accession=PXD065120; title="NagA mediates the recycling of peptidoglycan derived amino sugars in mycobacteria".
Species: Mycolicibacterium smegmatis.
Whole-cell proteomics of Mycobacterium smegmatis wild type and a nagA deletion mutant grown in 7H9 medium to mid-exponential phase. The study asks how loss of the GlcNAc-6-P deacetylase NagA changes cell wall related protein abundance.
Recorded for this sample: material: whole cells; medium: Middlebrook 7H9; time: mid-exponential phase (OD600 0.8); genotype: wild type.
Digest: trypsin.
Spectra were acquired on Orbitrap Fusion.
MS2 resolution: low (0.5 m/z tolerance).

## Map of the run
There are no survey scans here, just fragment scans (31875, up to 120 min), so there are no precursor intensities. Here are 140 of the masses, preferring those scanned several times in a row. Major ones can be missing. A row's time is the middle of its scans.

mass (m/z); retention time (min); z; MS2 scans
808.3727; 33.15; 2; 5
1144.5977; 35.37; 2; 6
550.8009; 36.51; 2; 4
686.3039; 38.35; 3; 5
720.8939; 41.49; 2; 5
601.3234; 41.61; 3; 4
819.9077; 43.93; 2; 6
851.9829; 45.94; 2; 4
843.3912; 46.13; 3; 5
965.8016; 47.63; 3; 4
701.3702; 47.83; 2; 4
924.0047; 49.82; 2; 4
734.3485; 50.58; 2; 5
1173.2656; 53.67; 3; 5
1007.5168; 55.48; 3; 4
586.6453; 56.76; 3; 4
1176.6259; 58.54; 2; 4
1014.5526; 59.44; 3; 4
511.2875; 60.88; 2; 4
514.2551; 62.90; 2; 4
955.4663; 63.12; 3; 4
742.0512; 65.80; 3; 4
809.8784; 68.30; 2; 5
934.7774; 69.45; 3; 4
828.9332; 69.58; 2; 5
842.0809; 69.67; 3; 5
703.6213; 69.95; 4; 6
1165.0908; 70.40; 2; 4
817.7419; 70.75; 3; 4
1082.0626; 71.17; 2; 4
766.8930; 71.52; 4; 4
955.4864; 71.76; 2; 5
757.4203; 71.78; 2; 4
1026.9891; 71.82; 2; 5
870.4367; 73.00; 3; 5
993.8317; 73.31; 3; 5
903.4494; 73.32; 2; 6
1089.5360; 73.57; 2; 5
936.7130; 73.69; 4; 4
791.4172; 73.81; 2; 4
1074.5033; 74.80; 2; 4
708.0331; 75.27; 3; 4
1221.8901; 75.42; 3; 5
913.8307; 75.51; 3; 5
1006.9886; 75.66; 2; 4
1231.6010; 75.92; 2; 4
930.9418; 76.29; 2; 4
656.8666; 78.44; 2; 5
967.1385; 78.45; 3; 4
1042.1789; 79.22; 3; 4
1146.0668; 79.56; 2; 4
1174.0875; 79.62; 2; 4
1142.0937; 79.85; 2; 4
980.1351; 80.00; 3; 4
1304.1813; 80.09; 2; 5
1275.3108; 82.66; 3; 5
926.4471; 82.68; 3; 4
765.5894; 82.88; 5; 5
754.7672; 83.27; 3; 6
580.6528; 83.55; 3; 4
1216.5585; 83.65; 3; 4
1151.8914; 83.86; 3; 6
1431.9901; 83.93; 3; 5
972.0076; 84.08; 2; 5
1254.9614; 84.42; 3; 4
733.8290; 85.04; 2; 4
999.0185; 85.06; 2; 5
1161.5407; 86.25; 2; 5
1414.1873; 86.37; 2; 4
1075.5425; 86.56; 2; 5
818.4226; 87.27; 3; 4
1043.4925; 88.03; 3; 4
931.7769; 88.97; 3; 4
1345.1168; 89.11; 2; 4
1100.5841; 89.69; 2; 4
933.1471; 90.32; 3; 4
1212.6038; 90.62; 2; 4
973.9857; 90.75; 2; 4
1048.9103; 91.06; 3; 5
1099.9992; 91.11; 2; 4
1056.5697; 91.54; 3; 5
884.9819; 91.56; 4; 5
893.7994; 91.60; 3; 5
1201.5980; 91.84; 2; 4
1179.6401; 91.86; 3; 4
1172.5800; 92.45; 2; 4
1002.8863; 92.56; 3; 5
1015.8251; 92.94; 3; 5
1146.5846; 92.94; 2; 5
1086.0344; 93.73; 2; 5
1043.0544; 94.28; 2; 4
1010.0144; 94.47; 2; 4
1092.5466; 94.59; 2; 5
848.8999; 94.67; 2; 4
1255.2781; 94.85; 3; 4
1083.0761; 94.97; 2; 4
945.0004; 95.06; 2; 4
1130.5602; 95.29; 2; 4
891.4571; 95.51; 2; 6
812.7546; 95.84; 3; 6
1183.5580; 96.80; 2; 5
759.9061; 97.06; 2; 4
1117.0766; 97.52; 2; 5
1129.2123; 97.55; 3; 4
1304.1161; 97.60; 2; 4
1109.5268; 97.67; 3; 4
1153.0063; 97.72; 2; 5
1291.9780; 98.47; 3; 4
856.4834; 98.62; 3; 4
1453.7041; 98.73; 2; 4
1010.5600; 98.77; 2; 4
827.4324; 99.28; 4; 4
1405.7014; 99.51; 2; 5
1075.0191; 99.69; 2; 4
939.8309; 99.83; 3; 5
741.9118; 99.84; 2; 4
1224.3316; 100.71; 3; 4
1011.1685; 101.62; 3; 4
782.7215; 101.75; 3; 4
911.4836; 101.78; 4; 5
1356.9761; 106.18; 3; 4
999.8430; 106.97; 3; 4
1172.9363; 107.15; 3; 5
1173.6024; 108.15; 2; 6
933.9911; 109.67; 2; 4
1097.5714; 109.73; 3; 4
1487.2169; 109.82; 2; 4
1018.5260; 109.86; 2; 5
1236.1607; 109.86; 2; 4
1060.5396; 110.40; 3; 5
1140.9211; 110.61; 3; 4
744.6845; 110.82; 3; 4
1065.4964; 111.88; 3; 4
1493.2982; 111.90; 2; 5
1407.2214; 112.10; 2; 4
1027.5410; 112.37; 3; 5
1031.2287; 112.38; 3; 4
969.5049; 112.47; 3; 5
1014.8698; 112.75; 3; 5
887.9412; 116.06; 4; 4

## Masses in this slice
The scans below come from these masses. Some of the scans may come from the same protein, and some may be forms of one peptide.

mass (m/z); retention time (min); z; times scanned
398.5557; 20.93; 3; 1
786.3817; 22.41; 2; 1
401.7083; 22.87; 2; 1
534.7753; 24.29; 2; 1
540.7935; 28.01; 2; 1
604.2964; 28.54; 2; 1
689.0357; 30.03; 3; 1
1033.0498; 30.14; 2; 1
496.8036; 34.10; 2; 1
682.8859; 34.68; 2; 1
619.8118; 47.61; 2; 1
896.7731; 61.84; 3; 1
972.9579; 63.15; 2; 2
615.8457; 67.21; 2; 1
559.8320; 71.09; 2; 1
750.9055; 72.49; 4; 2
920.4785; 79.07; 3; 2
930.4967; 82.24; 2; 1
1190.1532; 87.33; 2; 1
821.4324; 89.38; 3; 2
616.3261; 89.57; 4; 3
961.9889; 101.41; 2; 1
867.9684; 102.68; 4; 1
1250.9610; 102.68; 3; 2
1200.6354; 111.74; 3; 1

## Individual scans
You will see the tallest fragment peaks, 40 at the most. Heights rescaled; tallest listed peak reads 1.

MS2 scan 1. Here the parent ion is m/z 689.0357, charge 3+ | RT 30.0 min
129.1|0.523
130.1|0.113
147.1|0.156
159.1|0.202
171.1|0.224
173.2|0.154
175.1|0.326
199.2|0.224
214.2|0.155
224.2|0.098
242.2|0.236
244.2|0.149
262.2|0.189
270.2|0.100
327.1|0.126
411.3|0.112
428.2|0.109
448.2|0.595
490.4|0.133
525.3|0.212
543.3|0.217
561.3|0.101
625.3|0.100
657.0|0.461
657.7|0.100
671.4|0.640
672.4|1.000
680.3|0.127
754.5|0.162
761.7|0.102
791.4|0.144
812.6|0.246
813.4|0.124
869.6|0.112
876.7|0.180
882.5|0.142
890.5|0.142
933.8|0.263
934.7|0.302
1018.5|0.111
Shortlist:
1. VVDKTYNAGVKVETATVDR [almost certain]
Peak identities:
* 175.1 = y1
* 490.4 = y4
* 561.3 = y5
* 791.4 = y7
* 890.5 = y8
* 1018.5 = y9
* 680.3 = y13(2+)
* 812.6 = y15(2+)
* 876.7 = y16(2+)
* 199.2 = b2
* 543.3 = b5
* 671.4 = y13-H2O(2+)
* 171.1 = a2

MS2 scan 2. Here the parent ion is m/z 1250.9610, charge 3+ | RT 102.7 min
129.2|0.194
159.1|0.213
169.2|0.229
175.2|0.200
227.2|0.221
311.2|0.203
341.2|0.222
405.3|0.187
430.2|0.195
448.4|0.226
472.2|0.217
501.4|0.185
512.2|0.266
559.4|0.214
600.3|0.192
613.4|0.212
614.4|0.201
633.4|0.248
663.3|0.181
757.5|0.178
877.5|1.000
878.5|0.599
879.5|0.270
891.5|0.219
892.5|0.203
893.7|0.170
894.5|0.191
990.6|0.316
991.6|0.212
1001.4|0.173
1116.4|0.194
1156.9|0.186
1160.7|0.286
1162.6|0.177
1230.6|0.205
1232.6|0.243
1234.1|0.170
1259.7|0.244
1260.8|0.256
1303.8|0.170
Shortlist:
1. EHPVEADLVIGVPESGTPAAVGYAQESGIPFGQGLMK [about even]
Peak identities:
* 448.4 = y4
* 633.4 = y6
* 877.5 = y8
* 990.6 = y9
* 663.3 = b6
* 891.5 = b8
* 1160.7 = b11
* 1259.7 = b12
* 129.2 = y1-H2O
* 878.5 = y8 13C
* 991.6 = y9 13C

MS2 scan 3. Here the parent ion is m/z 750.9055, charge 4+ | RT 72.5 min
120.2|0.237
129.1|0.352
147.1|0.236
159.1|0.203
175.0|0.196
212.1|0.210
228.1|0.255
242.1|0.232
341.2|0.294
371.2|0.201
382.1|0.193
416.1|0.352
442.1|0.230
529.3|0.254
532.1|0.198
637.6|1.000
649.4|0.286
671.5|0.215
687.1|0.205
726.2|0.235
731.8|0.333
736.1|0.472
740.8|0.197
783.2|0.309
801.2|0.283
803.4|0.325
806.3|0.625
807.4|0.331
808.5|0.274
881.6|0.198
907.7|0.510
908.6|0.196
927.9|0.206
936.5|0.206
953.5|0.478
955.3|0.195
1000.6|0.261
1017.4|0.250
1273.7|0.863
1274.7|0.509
Shortlist:
1. SSAGTKPATVETGAEIQVPLFINTGDRLK [highly likely]
Peak identities:
* 147.1 = y1
* 416.1 = y3
* 803.4 = y7
* 1273.7 = y11
* 637.6 = y11(2+)
* 687.1 = y12(2+)
* 907.7 = y16(2+)
* 936.5 = y17(2+)
* 175.0 = b2
* 532.1 = b6
* 801.2 = b9
* 129.1 = y1-H2O
* 242.1 = y2-H2O
* 228.1 = b3-H2O
* 120.2 = imm F
* 1274.7 = y11 13C

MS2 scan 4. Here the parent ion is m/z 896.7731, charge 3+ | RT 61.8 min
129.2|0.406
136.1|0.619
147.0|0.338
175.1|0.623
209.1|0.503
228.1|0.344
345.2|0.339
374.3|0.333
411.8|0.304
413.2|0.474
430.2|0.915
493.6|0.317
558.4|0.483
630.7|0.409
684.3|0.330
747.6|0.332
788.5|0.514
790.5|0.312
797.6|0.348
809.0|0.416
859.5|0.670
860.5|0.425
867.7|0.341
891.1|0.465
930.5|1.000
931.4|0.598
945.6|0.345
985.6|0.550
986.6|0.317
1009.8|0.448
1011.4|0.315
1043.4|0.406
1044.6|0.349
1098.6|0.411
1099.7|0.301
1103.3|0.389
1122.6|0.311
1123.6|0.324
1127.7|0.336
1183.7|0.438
Shortlist:
1. HAIGADSLGYISQQGM(ox)IAATEQPASR [highly likely]
Peak identities:
* 175.1 = y1
* 430.2 = y4
* 558.4 = y5
* 788.5 = y7
* 859.5 = y8
* 930.5 = y9
* 1043.4 = y10
* 209.1 = b2
* 411.8 = b9(2+)
* 985.6 = b10
* 1098.6 = b11
* 891.1 = p-H2O(3+)
* 136.1 = imm Y
* 860.5 = y8 13C
* 931.4 = y9 13C
* 986.6 = b10 13C
* 1099.7 = b11 13C

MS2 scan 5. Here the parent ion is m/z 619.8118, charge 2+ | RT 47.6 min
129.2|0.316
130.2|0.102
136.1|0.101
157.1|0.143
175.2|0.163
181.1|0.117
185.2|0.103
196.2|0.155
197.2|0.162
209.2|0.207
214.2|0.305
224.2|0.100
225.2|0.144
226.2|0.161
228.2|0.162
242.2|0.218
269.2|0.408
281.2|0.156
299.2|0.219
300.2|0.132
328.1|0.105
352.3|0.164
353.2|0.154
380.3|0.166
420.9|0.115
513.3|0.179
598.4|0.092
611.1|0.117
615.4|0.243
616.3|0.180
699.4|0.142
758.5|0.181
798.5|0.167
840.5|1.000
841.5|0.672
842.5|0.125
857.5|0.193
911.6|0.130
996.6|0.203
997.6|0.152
Shortlist:
1. HAEGAYEVIHL [highly likely]
Peak identities:
* 269.2 = y2
* 209.2 = b2
* 758.5 = b7
* 857.5 = b8
* 181.1 = a2
* 611.1 = p-H2O(2+)
* 136.1 = imm Y

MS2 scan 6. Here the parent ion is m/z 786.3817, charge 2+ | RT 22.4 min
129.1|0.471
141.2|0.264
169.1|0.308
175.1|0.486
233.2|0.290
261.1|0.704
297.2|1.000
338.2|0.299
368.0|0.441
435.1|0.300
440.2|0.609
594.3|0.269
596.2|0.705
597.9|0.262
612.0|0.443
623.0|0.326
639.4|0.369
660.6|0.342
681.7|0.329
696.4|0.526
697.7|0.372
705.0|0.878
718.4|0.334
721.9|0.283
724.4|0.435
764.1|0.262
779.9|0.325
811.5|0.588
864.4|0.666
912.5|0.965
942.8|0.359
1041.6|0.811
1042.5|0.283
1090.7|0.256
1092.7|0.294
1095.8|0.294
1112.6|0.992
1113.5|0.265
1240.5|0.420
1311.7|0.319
Shortlist:
1. YPAQAETSQGVGAHR [almost certain]
Peak identities:
* 175.1 = y1
* 440.2 = y4
* 596.2 = y6
* 724.4 = y7
* 811.5 = y8
* 912.5 = y9
* 1041.6 = y10
* 1112.6 = y11
* 1240.5 = y12
* 1311.7 = y13
* 705.0 = y14(2+)
* 261.1 = b2
* 233.2 = a2
* 1042.5 = y10 13C
* 1113.5 = y11 13C

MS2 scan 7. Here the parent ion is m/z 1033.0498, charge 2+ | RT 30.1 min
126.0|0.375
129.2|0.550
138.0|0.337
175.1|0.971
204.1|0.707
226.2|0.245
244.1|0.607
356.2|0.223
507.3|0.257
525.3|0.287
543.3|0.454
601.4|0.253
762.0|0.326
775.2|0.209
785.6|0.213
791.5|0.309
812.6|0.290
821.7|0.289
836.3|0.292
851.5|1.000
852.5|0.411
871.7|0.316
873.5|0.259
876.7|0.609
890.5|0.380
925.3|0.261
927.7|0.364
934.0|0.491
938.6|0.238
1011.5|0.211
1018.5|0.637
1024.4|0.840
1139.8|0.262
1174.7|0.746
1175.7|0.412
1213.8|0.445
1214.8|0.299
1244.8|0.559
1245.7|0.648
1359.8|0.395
Same neutral mass as scan 1, at another charge and at about the same time. The peaks in common include scan 1's b5, y1, y7, y8, y9, y15(2+) and y16(2+).
Shortlist:
1. VVDKTYNAGVKVETATVDR [almost certain]
Peak identities:
* 175.1 = y1
* 791.5 = y7
* 890.5 = y8
* 1018.5 = y9
* 1174.7 = y11
* 1245.7 = y12
* 1359.8 = y13
* 762.0 = y14(2+)
* 812.6 = y15(2+)
* 876.7 = y16(2+)
* 934.0 = y17(2+)
* 543.3 = b5
* 925.3 = y17-H2O(2+)
* 525.3 = b5-H2O
* 873.5 = b8-H2O or y8-NH3
* 1024.4 = p-H2O(2+)

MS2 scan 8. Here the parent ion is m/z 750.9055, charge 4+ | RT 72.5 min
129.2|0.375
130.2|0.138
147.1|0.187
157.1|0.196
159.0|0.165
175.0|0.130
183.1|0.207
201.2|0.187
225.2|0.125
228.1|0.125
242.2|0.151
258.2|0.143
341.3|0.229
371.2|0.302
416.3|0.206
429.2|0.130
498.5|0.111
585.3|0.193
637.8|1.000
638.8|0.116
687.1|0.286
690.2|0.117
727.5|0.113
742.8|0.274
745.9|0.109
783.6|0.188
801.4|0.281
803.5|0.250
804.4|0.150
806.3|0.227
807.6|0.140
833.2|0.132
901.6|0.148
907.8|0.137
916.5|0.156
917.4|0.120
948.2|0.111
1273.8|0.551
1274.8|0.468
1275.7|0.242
The same precursor as scan 3 and at about the same time. Shared peaks include scan 3's b9, y1, y3, y7, y11, y11(2+), y12(2+) and y16(2+).
Shortlist:
1. SSAGTKPATVETGAEIQVPLFINTGDRLK [highly likely]
Peak identities:
* 147.1 = y1
* 416.3 = y3
* 803.5 = y7
* 916.5 = y8
* 1273.8 = y11
* 637.8 = y11(2+)
* 687.1 = y12(2+)
* 807.6 = y14(2+)
* 907.8 = y16(2+)
* 175.0 = b2
* 801.4 = b9
* 129.2 = y1-H2O
* 242.2 = y2-H2O
* 157.1 = b2-H2O
* 228.1 = b3-H2O
* 804.4 = y7 13C
* 1274.8 = y11 13C

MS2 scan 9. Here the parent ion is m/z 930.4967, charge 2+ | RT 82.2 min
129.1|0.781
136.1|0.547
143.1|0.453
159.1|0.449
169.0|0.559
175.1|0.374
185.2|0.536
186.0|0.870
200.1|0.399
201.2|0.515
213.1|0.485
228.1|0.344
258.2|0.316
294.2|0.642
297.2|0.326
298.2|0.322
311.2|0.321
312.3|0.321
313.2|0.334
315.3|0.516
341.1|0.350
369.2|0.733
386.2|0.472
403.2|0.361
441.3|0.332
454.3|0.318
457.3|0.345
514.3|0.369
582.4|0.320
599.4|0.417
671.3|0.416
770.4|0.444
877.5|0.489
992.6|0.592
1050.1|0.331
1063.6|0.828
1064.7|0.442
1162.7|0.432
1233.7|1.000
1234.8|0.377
Shortlist:
1. GQEAAGIAVADGSQVLVFK [almost certain]
Peak identities:
* 294.2 = y2
* 877.5 = y8
* 992.6 = y9
* 1063.6 = y10
* 1162.7 = y11
* 1233.7 = y12
* 186.0 = b2
* 315.3 = b3
* 386.2 = b4
* 457.3 = b5
* 514.3 = b6
* 129.1 = y1-H2O
* 297.2 = b3-H2O
* 1064.7 = y10 13C
* 1234.8 = y12 13C

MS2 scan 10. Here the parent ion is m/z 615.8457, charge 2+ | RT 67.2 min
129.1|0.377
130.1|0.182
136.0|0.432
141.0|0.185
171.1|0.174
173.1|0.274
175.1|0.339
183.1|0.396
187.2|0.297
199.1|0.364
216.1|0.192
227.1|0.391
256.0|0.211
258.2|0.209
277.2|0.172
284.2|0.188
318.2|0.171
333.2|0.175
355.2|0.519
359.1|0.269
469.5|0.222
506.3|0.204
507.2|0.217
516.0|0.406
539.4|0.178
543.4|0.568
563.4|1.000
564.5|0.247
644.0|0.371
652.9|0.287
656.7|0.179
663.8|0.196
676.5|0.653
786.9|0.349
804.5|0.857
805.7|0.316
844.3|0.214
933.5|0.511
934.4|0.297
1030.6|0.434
Shortlist:
1. LSPEQIGFIAR [almost certain]
Peak identities:
* 175.1 = y1
* 359.1 = y3
* 506.3 = y4
* 563.4 = y5
* 676.5 = y6
* 804.5 = y7
* 933.5 = y8
* 1030.6 = y9
* 516.0 = y9(2+)
* 183.1 = b2-H2O
* 173.1 = a2
* 564.5 = y5 13C
* 805.7 = y7 13C
* 934.4 = y8 13C

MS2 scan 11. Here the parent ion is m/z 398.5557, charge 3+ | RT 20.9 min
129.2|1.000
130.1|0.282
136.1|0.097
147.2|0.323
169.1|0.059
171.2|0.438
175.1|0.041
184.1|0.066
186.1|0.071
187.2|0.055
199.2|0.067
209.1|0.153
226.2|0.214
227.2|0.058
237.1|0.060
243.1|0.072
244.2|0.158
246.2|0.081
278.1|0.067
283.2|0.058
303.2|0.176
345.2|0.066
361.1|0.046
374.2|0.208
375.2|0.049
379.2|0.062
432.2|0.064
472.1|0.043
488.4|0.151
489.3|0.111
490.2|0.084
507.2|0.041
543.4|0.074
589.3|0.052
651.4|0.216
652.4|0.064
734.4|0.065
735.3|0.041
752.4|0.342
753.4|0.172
Against scan 7, this peptide measures about 871.44 Da lighter. Recurring here: that scan's b5. Shifted by that mass: that scan's y9 to 147.2 (y1 here), y11 to 303.2 (y3 here), y12 to 374.2 (y4 here), y13 to 488.4 (y5 here).
Shortlist:
1. VVDKTYNAGVK [almost certain]
Peak identities:
* 147.2 = y1
* 246.2 = y2
* 303.2 = y3
* 374.2 = y4
* 488.4 = y5
* 651.4 = y6
* 752.4 = y7
* 199.2 = b2
* 543.4 = b5
* 129.2 = y1-H2O
* 734.4 = y7-H2O
* 171.2 = a2
* 136.1 = imm Y
* 375.2 = y4 13C
* 652.4 = y6 13C
* 753.4 = y7 13C

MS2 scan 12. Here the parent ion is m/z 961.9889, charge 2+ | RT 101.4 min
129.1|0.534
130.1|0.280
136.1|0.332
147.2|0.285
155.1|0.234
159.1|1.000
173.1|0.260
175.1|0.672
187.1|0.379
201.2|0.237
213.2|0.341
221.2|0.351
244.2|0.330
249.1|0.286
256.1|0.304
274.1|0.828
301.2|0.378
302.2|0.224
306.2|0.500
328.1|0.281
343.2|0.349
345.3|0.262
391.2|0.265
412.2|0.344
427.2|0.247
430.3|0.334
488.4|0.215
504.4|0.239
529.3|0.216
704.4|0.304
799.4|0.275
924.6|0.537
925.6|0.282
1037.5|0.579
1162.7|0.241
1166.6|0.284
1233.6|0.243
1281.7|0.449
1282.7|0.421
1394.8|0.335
Shortlist:
1. TGDVGVIDELGYVTLTDR [almost certain]
Peak identities:
* 175.1 = y1
* 391.2 = y3
* 504.4 = y4
* 704.4 = y6
* 924.6 = y8
* 1037.5 = y9
* 1166.6 = y10
* 1281.7 = y11
* 1394.8 = y12
* 159.1 = b2
* 274.1 = b3
* 430.3 = b5
* 529.3 = b6
* 256.1 = b3-H2O
* 412.2 = b5-H2O
* 345.3 = a4
* 136.1 = imm Y
* 925.6 = y8 13C
* 1282.7 = y11 13C

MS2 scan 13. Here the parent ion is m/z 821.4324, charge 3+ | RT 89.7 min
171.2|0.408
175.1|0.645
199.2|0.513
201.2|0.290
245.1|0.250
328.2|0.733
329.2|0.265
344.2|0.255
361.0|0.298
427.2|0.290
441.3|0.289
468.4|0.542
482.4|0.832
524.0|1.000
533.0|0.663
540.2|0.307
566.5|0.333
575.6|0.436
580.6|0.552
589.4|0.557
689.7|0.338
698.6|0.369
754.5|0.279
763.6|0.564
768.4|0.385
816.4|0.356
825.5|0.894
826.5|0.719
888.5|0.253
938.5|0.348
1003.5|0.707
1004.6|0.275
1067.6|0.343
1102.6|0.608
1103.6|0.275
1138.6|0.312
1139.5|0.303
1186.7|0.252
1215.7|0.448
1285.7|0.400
Shortlist:
1. IRDKDVVHTLFAEIGPFYADR [almost certain]
Peak identities:
* 175.1 = y1
* 768.4 = y6
* 825.5 = y7
* 938.5 = y8
* 1067.6 = y9
* 1138.6 = y10
* 1285.7 = y11
* 482.4 = b8(2+)
* 533.0 = b9(2+)
* 589.4 = b10(2+)
* 698.6 = b12(2+)
* 344.2 = y3-NH3
* 580.6 = b10-H2O(2+)

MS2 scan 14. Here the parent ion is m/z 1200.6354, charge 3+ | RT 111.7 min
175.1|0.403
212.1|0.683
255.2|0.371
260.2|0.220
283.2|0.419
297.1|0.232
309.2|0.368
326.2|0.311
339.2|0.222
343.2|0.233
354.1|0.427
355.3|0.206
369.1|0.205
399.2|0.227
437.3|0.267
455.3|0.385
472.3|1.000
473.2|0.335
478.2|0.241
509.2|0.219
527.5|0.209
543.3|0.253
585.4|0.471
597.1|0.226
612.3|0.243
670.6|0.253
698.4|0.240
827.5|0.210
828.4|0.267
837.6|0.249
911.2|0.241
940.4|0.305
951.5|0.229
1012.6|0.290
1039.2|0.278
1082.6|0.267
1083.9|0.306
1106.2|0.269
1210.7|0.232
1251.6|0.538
Shortlist:
1. GGPAATTDSDILGALLAHGAADATLEQAALELLPTVR [highly likely]
Peak identities:
* 175.1 = y1
* 472.3 = y4
* 585.4 = y5
* 698.4 = y6
* 827.5 = y7
* 940.4 = y8
* 1082.6 = y10
* 1210.7 = y11
* 670.6 = y12(2+)
* 1251.6 = y25(2+)
* 212.1 = b3
* 283.2 = b4
* 354.1 = b5
* 455.3 = b6
* 326.2 = a5
* 437.3 = b10(2+) or b6-H2O
* 473.2 = y4 13C

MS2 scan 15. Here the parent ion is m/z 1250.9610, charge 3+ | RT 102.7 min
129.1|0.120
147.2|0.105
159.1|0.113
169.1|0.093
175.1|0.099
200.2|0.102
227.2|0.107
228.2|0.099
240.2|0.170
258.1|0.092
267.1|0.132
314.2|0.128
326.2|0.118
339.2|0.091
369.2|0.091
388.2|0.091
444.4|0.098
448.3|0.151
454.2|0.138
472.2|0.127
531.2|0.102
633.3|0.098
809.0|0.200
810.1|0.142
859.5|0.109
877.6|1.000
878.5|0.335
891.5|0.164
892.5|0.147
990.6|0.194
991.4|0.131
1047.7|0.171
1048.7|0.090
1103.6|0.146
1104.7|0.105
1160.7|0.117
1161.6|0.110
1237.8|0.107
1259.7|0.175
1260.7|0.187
Shortlist:
1. EHPVEADLVIGVPESGTPAAVGYAQESGIPFGQGLMK [highly likely]
Peak identities:
* 147.2 = y1
* 448.3 = y4
* 633.3 = y6
* 877.6 = y8
* 1047.7 = y10
* 267.1 = b2
* 891.5 = b8
* 1103.6 = b10
* 1160.7 = b11
* 1259.7 = b12
* 129.1 = y1-H2O
* 859.5 = y8-H2O
* 1237.8 = y25-H2O(2+)
* 990.6 = y9 or b9
* 878.5 = y8 13C
* 1048.7 = y10 13C
* 1104.7 = b10 13C

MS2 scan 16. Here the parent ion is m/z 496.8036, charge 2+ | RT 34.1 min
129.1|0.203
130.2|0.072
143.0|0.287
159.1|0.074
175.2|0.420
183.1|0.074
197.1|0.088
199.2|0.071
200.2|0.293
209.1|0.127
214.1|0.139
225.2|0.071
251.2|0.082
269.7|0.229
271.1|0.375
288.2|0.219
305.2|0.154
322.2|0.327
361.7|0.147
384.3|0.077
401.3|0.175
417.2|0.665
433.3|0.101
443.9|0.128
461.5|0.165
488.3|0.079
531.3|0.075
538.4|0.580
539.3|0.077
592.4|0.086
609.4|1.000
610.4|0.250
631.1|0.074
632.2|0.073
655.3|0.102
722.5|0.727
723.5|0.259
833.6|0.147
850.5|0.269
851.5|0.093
Shortlist:
1. AAQLAHLLR [almost certain]
Peak identities:
* 175.2 = y1
* 288.2 = y2
* 401.3 = y3
* 538.4 = y4
* 269.7 = y4(2+)
* 609.4 = y5
* 305.2 = y5(2+)
* 722.5 = y6
* 361.7 = y6(2+)
* 850.5 = y7
* 461.5 = y8(2+)
* 143.0 = b2
* 271.1 = b3
* 592.4 = b6
* 833.6 = y7-NH3
* 539.3 = y4 13C
* 610.4 = y5 13C
* 723.5 = y6 13C
* 851.5 = y7 13C

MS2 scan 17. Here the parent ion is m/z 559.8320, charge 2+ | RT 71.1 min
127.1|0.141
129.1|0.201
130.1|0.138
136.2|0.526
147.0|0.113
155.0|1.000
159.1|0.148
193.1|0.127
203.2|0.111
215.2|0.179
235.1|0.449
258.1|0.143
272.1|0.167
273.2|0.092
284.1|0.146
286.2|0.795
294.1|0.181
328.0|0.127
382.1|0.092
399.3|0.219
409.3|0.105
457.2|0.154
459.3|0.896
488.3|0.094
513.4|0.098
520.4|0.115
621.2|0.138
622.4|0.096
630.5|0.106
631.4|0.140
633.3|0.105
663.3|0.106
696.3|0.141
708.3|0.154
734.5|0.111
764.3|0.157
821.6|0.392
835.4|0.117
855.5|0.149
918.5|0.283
Shortlist:
1. IGLTAGALGAFK [highly likely]
Peak identities:
* 147.0 = y1
* 294.1 = y2
* 663.3 = y7
* 734.5 = y8
* 835.4 = y9
* 284.1 = b3
* 513.4 = b6
* 129.1 = y1-H2O

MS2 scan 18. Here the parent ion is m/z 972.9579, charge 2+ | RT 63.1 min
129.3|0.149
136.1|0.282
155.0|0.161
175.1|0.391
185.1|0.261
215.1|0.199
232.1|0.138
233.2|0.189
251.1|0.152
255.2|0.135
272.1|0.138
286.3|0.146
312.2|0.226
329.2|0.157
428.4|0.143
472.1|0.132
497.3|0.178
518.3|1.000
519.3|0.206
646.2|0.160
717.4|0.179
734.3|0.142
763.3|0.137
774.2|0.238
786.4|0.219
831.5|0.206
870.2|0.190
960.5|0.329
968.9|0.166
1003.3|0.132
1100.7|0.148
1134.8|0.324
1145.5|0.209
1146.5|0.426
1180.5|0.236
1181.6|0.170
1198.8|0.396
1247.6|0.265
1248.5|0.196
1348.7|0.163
Shortlist:
1. YSTTGSTTWENAQPVFR [almost certain]
Peak identities:
* 175.1 = y1
* 518.3 = y4
* 717.4 = y6
* 831.5 = y7
* 960.5 = y8
* 1146.5 = y9
* 1247.6 = y10
* 1348.7 = y11
* 251.1 = b2
* 233.2 = b2-H2O
* 519.3 = y4 13C
* 1248.5 = y10 13C

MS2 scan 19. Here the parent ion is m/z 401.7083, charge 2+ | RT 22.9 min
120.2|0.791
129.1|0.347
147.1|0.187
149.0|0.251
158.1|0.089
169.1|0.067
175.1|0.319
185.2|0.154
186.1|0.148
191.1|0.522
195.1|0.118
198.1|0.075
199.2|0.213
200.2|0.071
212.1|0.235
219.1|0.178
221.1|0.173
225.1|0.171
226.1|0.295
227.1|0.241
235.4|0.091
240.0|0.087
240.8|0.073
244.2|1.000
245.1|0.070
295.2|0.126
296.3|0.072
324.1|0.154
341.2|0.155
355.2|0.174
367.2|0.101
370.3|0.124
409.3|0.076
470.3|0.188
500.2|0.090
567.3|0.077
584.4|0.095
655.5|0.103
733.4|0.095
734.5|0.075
Shortlist:
1. FANPEPK [almost certain]
Peak identities:
* 147.1 = y1
* 244.2 = y2
* 470.3 = y4
* 584.4 = y5
* 655.5 = y6
* 219.1 = b2
* 129.1 = y1-H2O
* 226.1 = y2-H2O
* 355.2 = y3-H2O
* 567.3 = y5-NH3
* 191.1 = a2

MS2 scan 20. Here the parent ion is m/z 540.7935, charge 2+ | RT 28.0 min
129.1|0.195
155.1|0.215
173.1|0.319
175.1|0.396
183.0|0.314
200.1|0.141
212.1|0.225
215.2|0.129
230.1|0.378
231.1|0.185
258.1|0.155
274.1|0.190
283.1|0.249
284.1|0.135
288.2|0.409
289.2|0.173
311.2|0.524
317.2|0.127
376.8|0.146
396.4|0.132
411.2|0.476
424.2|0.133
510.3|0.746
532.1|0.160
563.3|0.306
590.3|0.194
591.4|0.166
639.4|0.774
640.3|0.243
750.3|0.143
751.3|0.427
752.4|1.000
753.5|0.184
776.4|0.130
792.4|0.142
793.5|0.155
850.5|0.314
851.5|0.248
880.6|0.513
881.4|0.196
Shortlist:
1. EAGALEVHVR [almost certain]
Peak identities:
* 175.1 = y1
* 274.1 = y2
* 411.2 = y3
* 510.3 = y4
* 639.4 = y5
* 752.4 = y6
* 376.8 = y6(2+)
* 880.6 = y8
* 258.1 = b3
* 183.0 = b2-H2O
* 424.2 = b5-H2O
* 173.1 = a2
* 230.1 = a3
* 311.2 = b4-H2O or y5-H2O(2+)
* 532.1 = p-H2O(2+)
* 640.3 = y5 13C
* 753.5 = y6 13C
* 881.4 = y8 13C

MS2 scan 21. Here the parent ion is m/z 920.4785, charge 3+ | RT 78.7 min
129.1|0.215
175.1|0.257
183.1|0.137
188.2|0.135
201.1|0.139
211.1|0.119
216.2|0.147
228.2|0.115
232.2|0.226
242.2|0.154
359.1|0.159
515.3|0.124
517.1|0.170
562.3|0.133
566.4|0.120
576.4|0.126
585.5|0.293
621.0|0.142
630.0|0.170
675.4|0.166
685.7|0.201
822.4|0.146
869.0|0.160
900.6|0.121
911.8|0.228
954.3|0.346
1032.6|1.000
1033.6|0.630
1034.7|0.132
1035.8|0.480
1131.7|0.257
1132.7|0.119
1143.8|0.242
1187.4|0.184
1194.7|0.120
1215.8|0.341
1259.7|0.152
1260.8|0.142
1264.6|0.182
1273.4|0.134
Compared with scan 3, the neutral mass is about 241.18 Da lighter. Shifted by that mass, divided by the ion's charge: that scan's y7 to 562.3 (y5 here), y11 to 1032.6 (y9 here), y11(2+) to 517.1 (y9(2+) here).
Shortlist:
1. SSAGTKPATVETGAEIQVPLFINTGDR [highly likely]
Peak identities:
* 562.3 = y5
* 675.4 = y6
* 822.4 = y7
* 1032.6 = y9
* 517.1 = y9(2+)
* 1131.7 = y10
* 1259.7 = y11
* 900.6 = b10
* 630.0 = b14(2+)
* 228.2 = b3-H2O
* 585.5 = b13-H2O(2+)
* 621.0 = b14-H2O(2+)
* 175.1 = y1 or b2
* 515.3 = b11(2+) or b6-NH3
* 1033.6 = y9 13C
* 1132.7 = y10 13C
* 1260.8 = y11 13C

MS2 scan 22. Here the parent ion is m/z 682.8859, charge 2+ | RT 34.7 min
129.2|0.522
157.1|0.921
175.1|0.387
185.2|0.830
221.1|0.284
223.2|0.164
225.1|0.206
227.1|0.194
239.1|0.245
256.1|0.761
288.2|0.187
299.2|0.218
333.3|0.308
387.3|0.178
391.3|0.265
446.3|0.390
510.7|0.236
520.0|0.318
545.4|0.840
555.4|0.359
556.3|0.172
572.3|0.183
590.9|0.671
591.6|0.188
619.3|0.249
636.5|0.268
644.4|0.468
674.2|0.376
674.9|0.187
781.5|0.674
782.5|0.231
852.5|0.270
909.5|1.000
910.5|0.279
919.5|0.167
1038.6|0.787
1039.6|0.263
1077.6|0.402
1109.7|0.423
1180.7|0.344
Shortlist:
1. ALAAEGAHVVITGR [almost certain]
Peak identities:
* 175.1 = y1
* 333.3 = y3
* 446.3 = y4
* 545.4 = y5
* 644.4 = y6
* 781.5 = y7
* 391.3 = y7(2+)
* 852.5 = y8
* 909.5 = y9
* 1038.6 = y10
* 520.0 = y10(2+)
* 1109.7 = y11
* 555.4 = y11(2+)
* 1180.7 = y12
* 590.9 = y12(2+)
* 185.2 = b2
* 256.1 = b3
* 919.5 = b10
* 299.2 = a4
* 157.1 = a2 or y1-H2O
* 674.2 = p-H2O(2+)
* 782.5 = y7 13C
* 910.5 = y9 13C
* 1039.6 = y10 13C

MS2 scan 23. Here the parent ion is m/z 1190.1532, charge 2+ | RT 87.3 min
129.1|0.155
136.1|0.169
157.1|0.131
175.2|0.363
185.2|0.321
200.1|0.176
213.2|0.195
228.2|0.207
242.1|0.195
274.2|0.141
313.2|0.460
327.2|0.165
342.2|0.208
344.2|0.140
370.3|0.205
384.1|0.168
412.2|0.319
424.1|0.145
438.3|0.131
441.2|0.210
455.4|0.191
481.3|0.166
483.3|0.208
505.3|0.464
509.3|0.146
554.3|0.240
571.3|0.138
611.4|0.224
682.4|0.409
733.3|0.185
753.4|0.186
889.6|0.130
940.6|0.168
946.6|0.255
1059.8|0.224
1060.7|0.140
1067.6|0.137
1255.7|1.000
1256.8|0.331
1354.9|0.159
Shortlist:
1. AIQVAAGAASGQVPVLGGVIDTGTAR [almost certain]
Peak identities:
* 175.2 = y1
* 505.3 = y5
* 733.3 = y7
* 889.6 = y9
* 946.6 = y10
* 1059.8 = y11
* 1255.7 = y13
* 1354.9 = y14
* 185.2 = b2
* 313.2 = b3
* 412.2 = b4
* 483.3 = b5
* 554.3 = b6
* 611.4 = b7
* 682.4 = b8
* 753.4 = b9
* 228.2 = y2-H2O
* 455.4 = a5
* 157.1 = a2 or y1-H2O
* 1060.7 = y11 13C
* 1256.8 = y13 13C

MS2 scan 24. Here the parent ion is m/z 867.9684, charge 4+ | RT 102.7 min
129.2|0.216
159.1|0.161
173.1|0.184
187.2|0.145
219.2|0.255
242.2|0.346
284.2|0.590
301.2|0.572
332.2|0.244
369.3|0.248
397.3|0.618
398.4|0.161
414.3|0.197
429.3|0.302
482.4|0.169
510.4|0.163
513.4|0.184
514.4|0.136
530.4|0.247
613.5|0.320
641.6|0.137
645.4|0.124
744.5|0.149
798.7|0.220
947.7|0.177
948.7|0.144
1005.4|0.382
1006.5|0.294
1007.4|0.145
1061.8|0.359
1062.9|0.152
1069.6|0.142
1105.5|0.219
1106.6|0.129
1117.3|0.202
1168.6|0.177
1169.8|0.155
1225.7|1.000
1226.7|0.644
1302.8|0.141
Shortlist:
1. ASTADFKN(deam)GLVLQIDGQLWQIVEFQHVKPGK selected as M+1 [about even]
2. ASTADFKNGLVLQIDGQLWQIVEFQHVKPGK selected as M+2 [about even]
Deamidation and a 13C precursor both add about 1 Da.
Peak identities for the leading candidate:
* 301.2 = y3
* 429.3 = y4
* 397.3 = y7(2+)
* 1069.6 = y9
* 1168.6 = y10
* 641.6 = y11(2+)
* 798.7 = y13(2+)
* 613.5 = y15(3+)
* 947.7 = y16(2+)
* 1005.4 = y17(2+)
* 1061.8 = y18(2+)
* 1105.5 = b11
* 129.2 = y1-H2O
* 187.2 = y2-NH3
* 510.4 = y5-H2O
* 242.2 = b3-H2O
* 1106.6 = b11 13C
* 1169.8 = y10 13C

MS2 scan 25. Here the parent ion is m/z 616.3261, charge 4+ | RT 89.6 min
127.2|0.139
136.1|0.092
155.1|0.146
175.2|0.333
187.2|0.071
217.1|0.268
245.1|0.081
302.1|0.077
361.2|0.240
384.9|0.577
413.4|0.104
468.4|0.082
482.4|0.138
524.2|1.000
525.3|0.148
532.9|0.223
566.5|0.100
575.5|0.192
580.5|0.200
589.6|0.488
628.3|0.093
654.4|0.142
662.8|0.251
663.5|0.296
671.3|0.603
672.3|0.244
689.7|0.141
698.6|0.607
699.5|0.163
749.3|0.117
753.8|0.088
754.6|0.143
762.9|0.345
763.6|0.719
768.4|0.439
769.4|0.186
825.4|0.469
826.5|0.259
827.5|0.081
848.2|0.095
Same neutral mass as scan 13, at another charge and at about the same time. The peaks in common include scan 13's b8(2+), b9(2+), b10(2+), b12(2+), y1, y6 and y7.
Shortlist:
1. IRDKDVVHTLFAEIGPFYADR [almost certain]
Peak identities:
* 175.2 = y1
* 361.2 = y3
* 524.2 = y4
* 671.3 = y5
* 768.4 = y6
* 384.9 = y6(2+)
* 825.4 = y7
* 413.4 = y7(2+)
* 628.3 = b5
* 482.4 = b8(2+)
* 532.9 = b9(2+)
* 589.6 = b10(2+)
* 662.8 = b11(2+)
* 698.6 = b12(2+)
* 762.9 = b13(2+)
* 848.2 = b15(2+)
* 580.5 = b10-H2O(2+)
* 136.1 = imm Y
* 525.3 = y4 13C
* 672.3 = y5 13C
* 769.4 = y6 13C

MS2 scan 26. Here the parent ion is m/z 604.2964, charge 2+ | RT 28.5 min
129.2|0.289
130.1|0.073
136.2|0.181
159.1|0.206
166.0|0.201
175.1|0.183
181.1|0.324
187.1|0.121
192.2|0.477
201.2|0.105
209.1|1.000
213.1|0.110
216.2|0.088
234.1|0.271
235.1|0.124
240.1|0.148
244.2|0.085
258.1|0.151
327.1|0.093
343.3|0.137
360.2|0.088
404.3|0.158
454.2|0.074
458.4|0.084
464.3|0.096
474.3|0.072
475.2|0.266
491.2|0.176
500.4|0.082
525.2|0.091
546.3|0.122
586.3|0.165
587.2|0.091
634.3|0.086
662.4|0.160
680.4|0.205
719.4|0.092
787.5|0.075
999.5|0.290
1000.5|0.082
Shortlist:
1. AHPDVAAAHGYV [highly likely]
Peak identities:
* 475.2 = y4
* 546.3 = y5
* 787.5 = y8
* 999.5 = y10
* 500.4 = y10(2+)
* 209.1 = b2
* 662.4 = b7
* 464.3 = b10(2+)
* 181.1 = a2
* 634.3 = a7
* 136.2 = imm Y
* 1000.5 = y10 13C

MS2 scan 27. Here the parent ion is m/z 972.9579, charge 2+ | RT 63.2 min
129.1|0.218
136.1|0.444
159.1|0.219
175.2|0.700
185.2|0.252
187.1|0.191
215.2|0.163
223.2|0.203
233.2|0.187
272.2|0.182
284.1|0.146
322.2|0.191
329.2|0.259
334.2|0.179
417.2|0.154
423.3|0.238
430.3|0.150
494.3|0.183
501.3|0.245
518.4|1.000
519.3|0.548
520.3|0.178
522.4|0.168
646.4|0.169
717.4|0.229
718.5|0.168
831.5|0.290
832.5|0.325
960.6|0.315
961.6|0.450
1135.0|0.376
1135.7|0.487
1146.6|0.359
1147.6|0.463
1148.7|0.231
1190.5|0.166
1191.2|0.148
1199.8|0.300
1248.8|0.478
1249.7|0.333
Same precursor as scan 18 and at about the same time. Shared peaks include scan 18's y1, y4, y6, y7, y8 and y9.
Shortlist:
1. YSTTGSTTWENAQPVFR [almost certain]
Peak identities:
* 175.2 = y1
* 322.2 = y2
* 518.4 = y4
* 646.4 = y5
* 717.4 = y6
* 831.5 = y7
* 960.6 = y8
* 1146.6 = y9
* 501.3 = y4-NH3
* 233.2 = b2-H2O
* 334.2 = b3-H2O
* 223.2 = a2
* 159.1 = imm W

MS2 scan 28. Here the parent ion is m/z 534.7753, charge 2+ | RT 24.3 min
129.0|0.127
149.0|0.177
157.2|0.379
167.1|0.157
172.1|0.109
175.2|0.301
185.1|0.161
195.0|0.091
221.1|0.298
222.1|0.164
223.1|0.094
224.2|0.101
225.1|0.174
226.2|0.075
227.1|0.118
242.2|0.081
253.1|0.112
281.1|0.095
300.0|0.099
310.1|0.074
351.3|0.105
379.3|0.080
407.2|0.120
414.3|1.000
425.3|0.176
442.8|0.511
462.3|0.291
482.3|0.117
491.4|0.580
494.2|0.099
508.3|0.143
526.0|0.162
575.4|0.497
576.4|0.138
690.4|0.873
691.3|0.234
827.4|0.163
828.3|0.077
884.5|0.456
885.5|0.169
Shortlist:
1. SPGHDISSLR [almost certain]
Peak identities:
* 175.2 = y1
* 462.3 = y4
* 575.4 = y5
* 690.4 = y6
* 827.4 = y7
* 414.3 = y7(2+)
* 884.5 = y8
* 442.8 = y8(2+)
* 491.4 = y9(2+)
* 185.1 = b2
* 242.2 = b3
* 379.3 = b4
* 494.2 = b5
* 167.1 = b2-H2O
* 224.2 = b3-H2O
* 225.1 = b3-NH3
* 157.2 = a2
* 526.0 = p-H2O(2+)
* 576.4 = y5 13C
* 691.3 = y6 13C
* 828.3 = y7 13C
* 885.5 = y8 13C

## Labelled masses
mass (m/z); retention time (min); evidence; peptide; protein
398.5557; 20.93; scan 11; VVDKTYNAGVK; efp
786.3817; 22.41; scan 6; YPAQAETSQGVGAHR; Oxidoreductase, 2OG-Fe(II) oxygenase family protein (A0QPI9)
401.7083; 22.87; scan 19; FANPEPK; purF
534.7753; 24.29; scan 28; SPGHDISSLR; fadD14
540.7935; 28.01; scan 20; EAGALEVHVR; purF
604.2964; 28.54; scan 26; AHPDVAAAHGYV; Oxidoreductase, 2OG-Fe(II) oxygenase family protein (A0QPI9)
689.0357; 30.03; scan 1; VVDKTYNAGVKVETATVDR; efp
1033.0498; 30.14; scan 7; VVDKTYNAGVKVETATVDR; efp
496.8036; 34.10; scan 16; AAQLAHLLR; fadD14
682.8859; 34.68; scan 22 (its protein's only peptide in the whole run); ALAAEGAHVVITGR; 3-oxoacyl-[acyl-carrier-protein] reductase MabA (I7FFG0) (rests on one peptide)
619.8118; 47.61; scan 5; HAEGAYEVIHL; fadD14
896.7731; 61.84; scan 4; HAIGADSLGYISQQGM(ox)IAATEQPASR; purF
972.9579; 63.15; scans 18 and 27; YSTTGSTTWENAQPVFR; purF
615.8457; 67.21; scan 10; LSPEQIGFIAR; fadD14
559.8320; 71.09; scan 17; IGLTAGALGAFK; Dihydrodipicolinate synthase (A0QQU1)
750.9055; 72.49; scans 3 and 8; SSAGTKPATVETGAEIQVPLFINTGDRLK; efp
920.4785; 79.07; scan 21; SSAGTKPATVETGAEIQVPLFINTGDR; efp
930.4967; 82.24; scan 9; GQEAAGIAVADGSQVLVFK; purF
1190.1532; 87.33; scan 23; AIQVAAGAASGQVPVLGGVIDTGTAR; Dihydrodipicolinate synthase (A0QQU1)
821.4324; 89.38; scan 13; IRDKDVVHTLFAEIGPFYADR; rplQ
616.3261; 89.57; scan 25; IRDKDVVHTLFAEIGPFYADR; rplQ
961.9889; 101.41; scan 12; TGDVGVIDELGYVTLTDR; fadD14
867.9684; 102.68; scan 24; ASTADFKN(deam)GLVLQIDGQLWQIVEFQHVKPGK selected as M+1 (uncertain); efp
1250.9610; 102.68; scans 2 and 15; EHPVEADLVIGVPESGTPAAVGYAQESGIPFGQGLMK; purF
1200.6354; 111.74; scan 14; GGPAATTDSDILGALLAHGAADATLEQAALELLPTVR; purF

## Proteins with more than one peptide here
- Scans 1, 3, 7, 8, 11, 21 and 24: 5 peptides of Elongation factor P (efp, A0QWR4). These scans cover residues 2-32, 49-67 and 145-173 of its 187 residues.
- Scans 4, 9, 14, 15, 18, 19, 20 and 27: 7 peptides of Amidophosphoribosyltransferase (purF, I7GEV3). These scans cover residues 44-62, 90-106, 142-178, 250-256, 291-327, 385-394 and 435-460 of its 511 residues. Scan 2 may belong here too.
- Scans 5, 10, 12, 16 and 28: 5 peptides of Long-chain-fatty-acid--CoA ligase FadD13 (fadD14, I7FJU1). These scans cover residues 49-57, 98-108, 290-299, 414-431 and 532-542 of its 542 residues.
- Scans 6 and 26: 2 peptides of Oxidoreductase, 2OG-Fe(II) oxygenase family protein (MSMEG_0414, A0QPI9). These scans cover residues 195-209 and 330-341 of its 341 residues.
- Scans 17 and 23: 2 peptides of Dihydrodipicolinate synthase (MSMEG_0877, A0QQU1). These scans cover residues 66-91 and 259-270 of its 310 residues.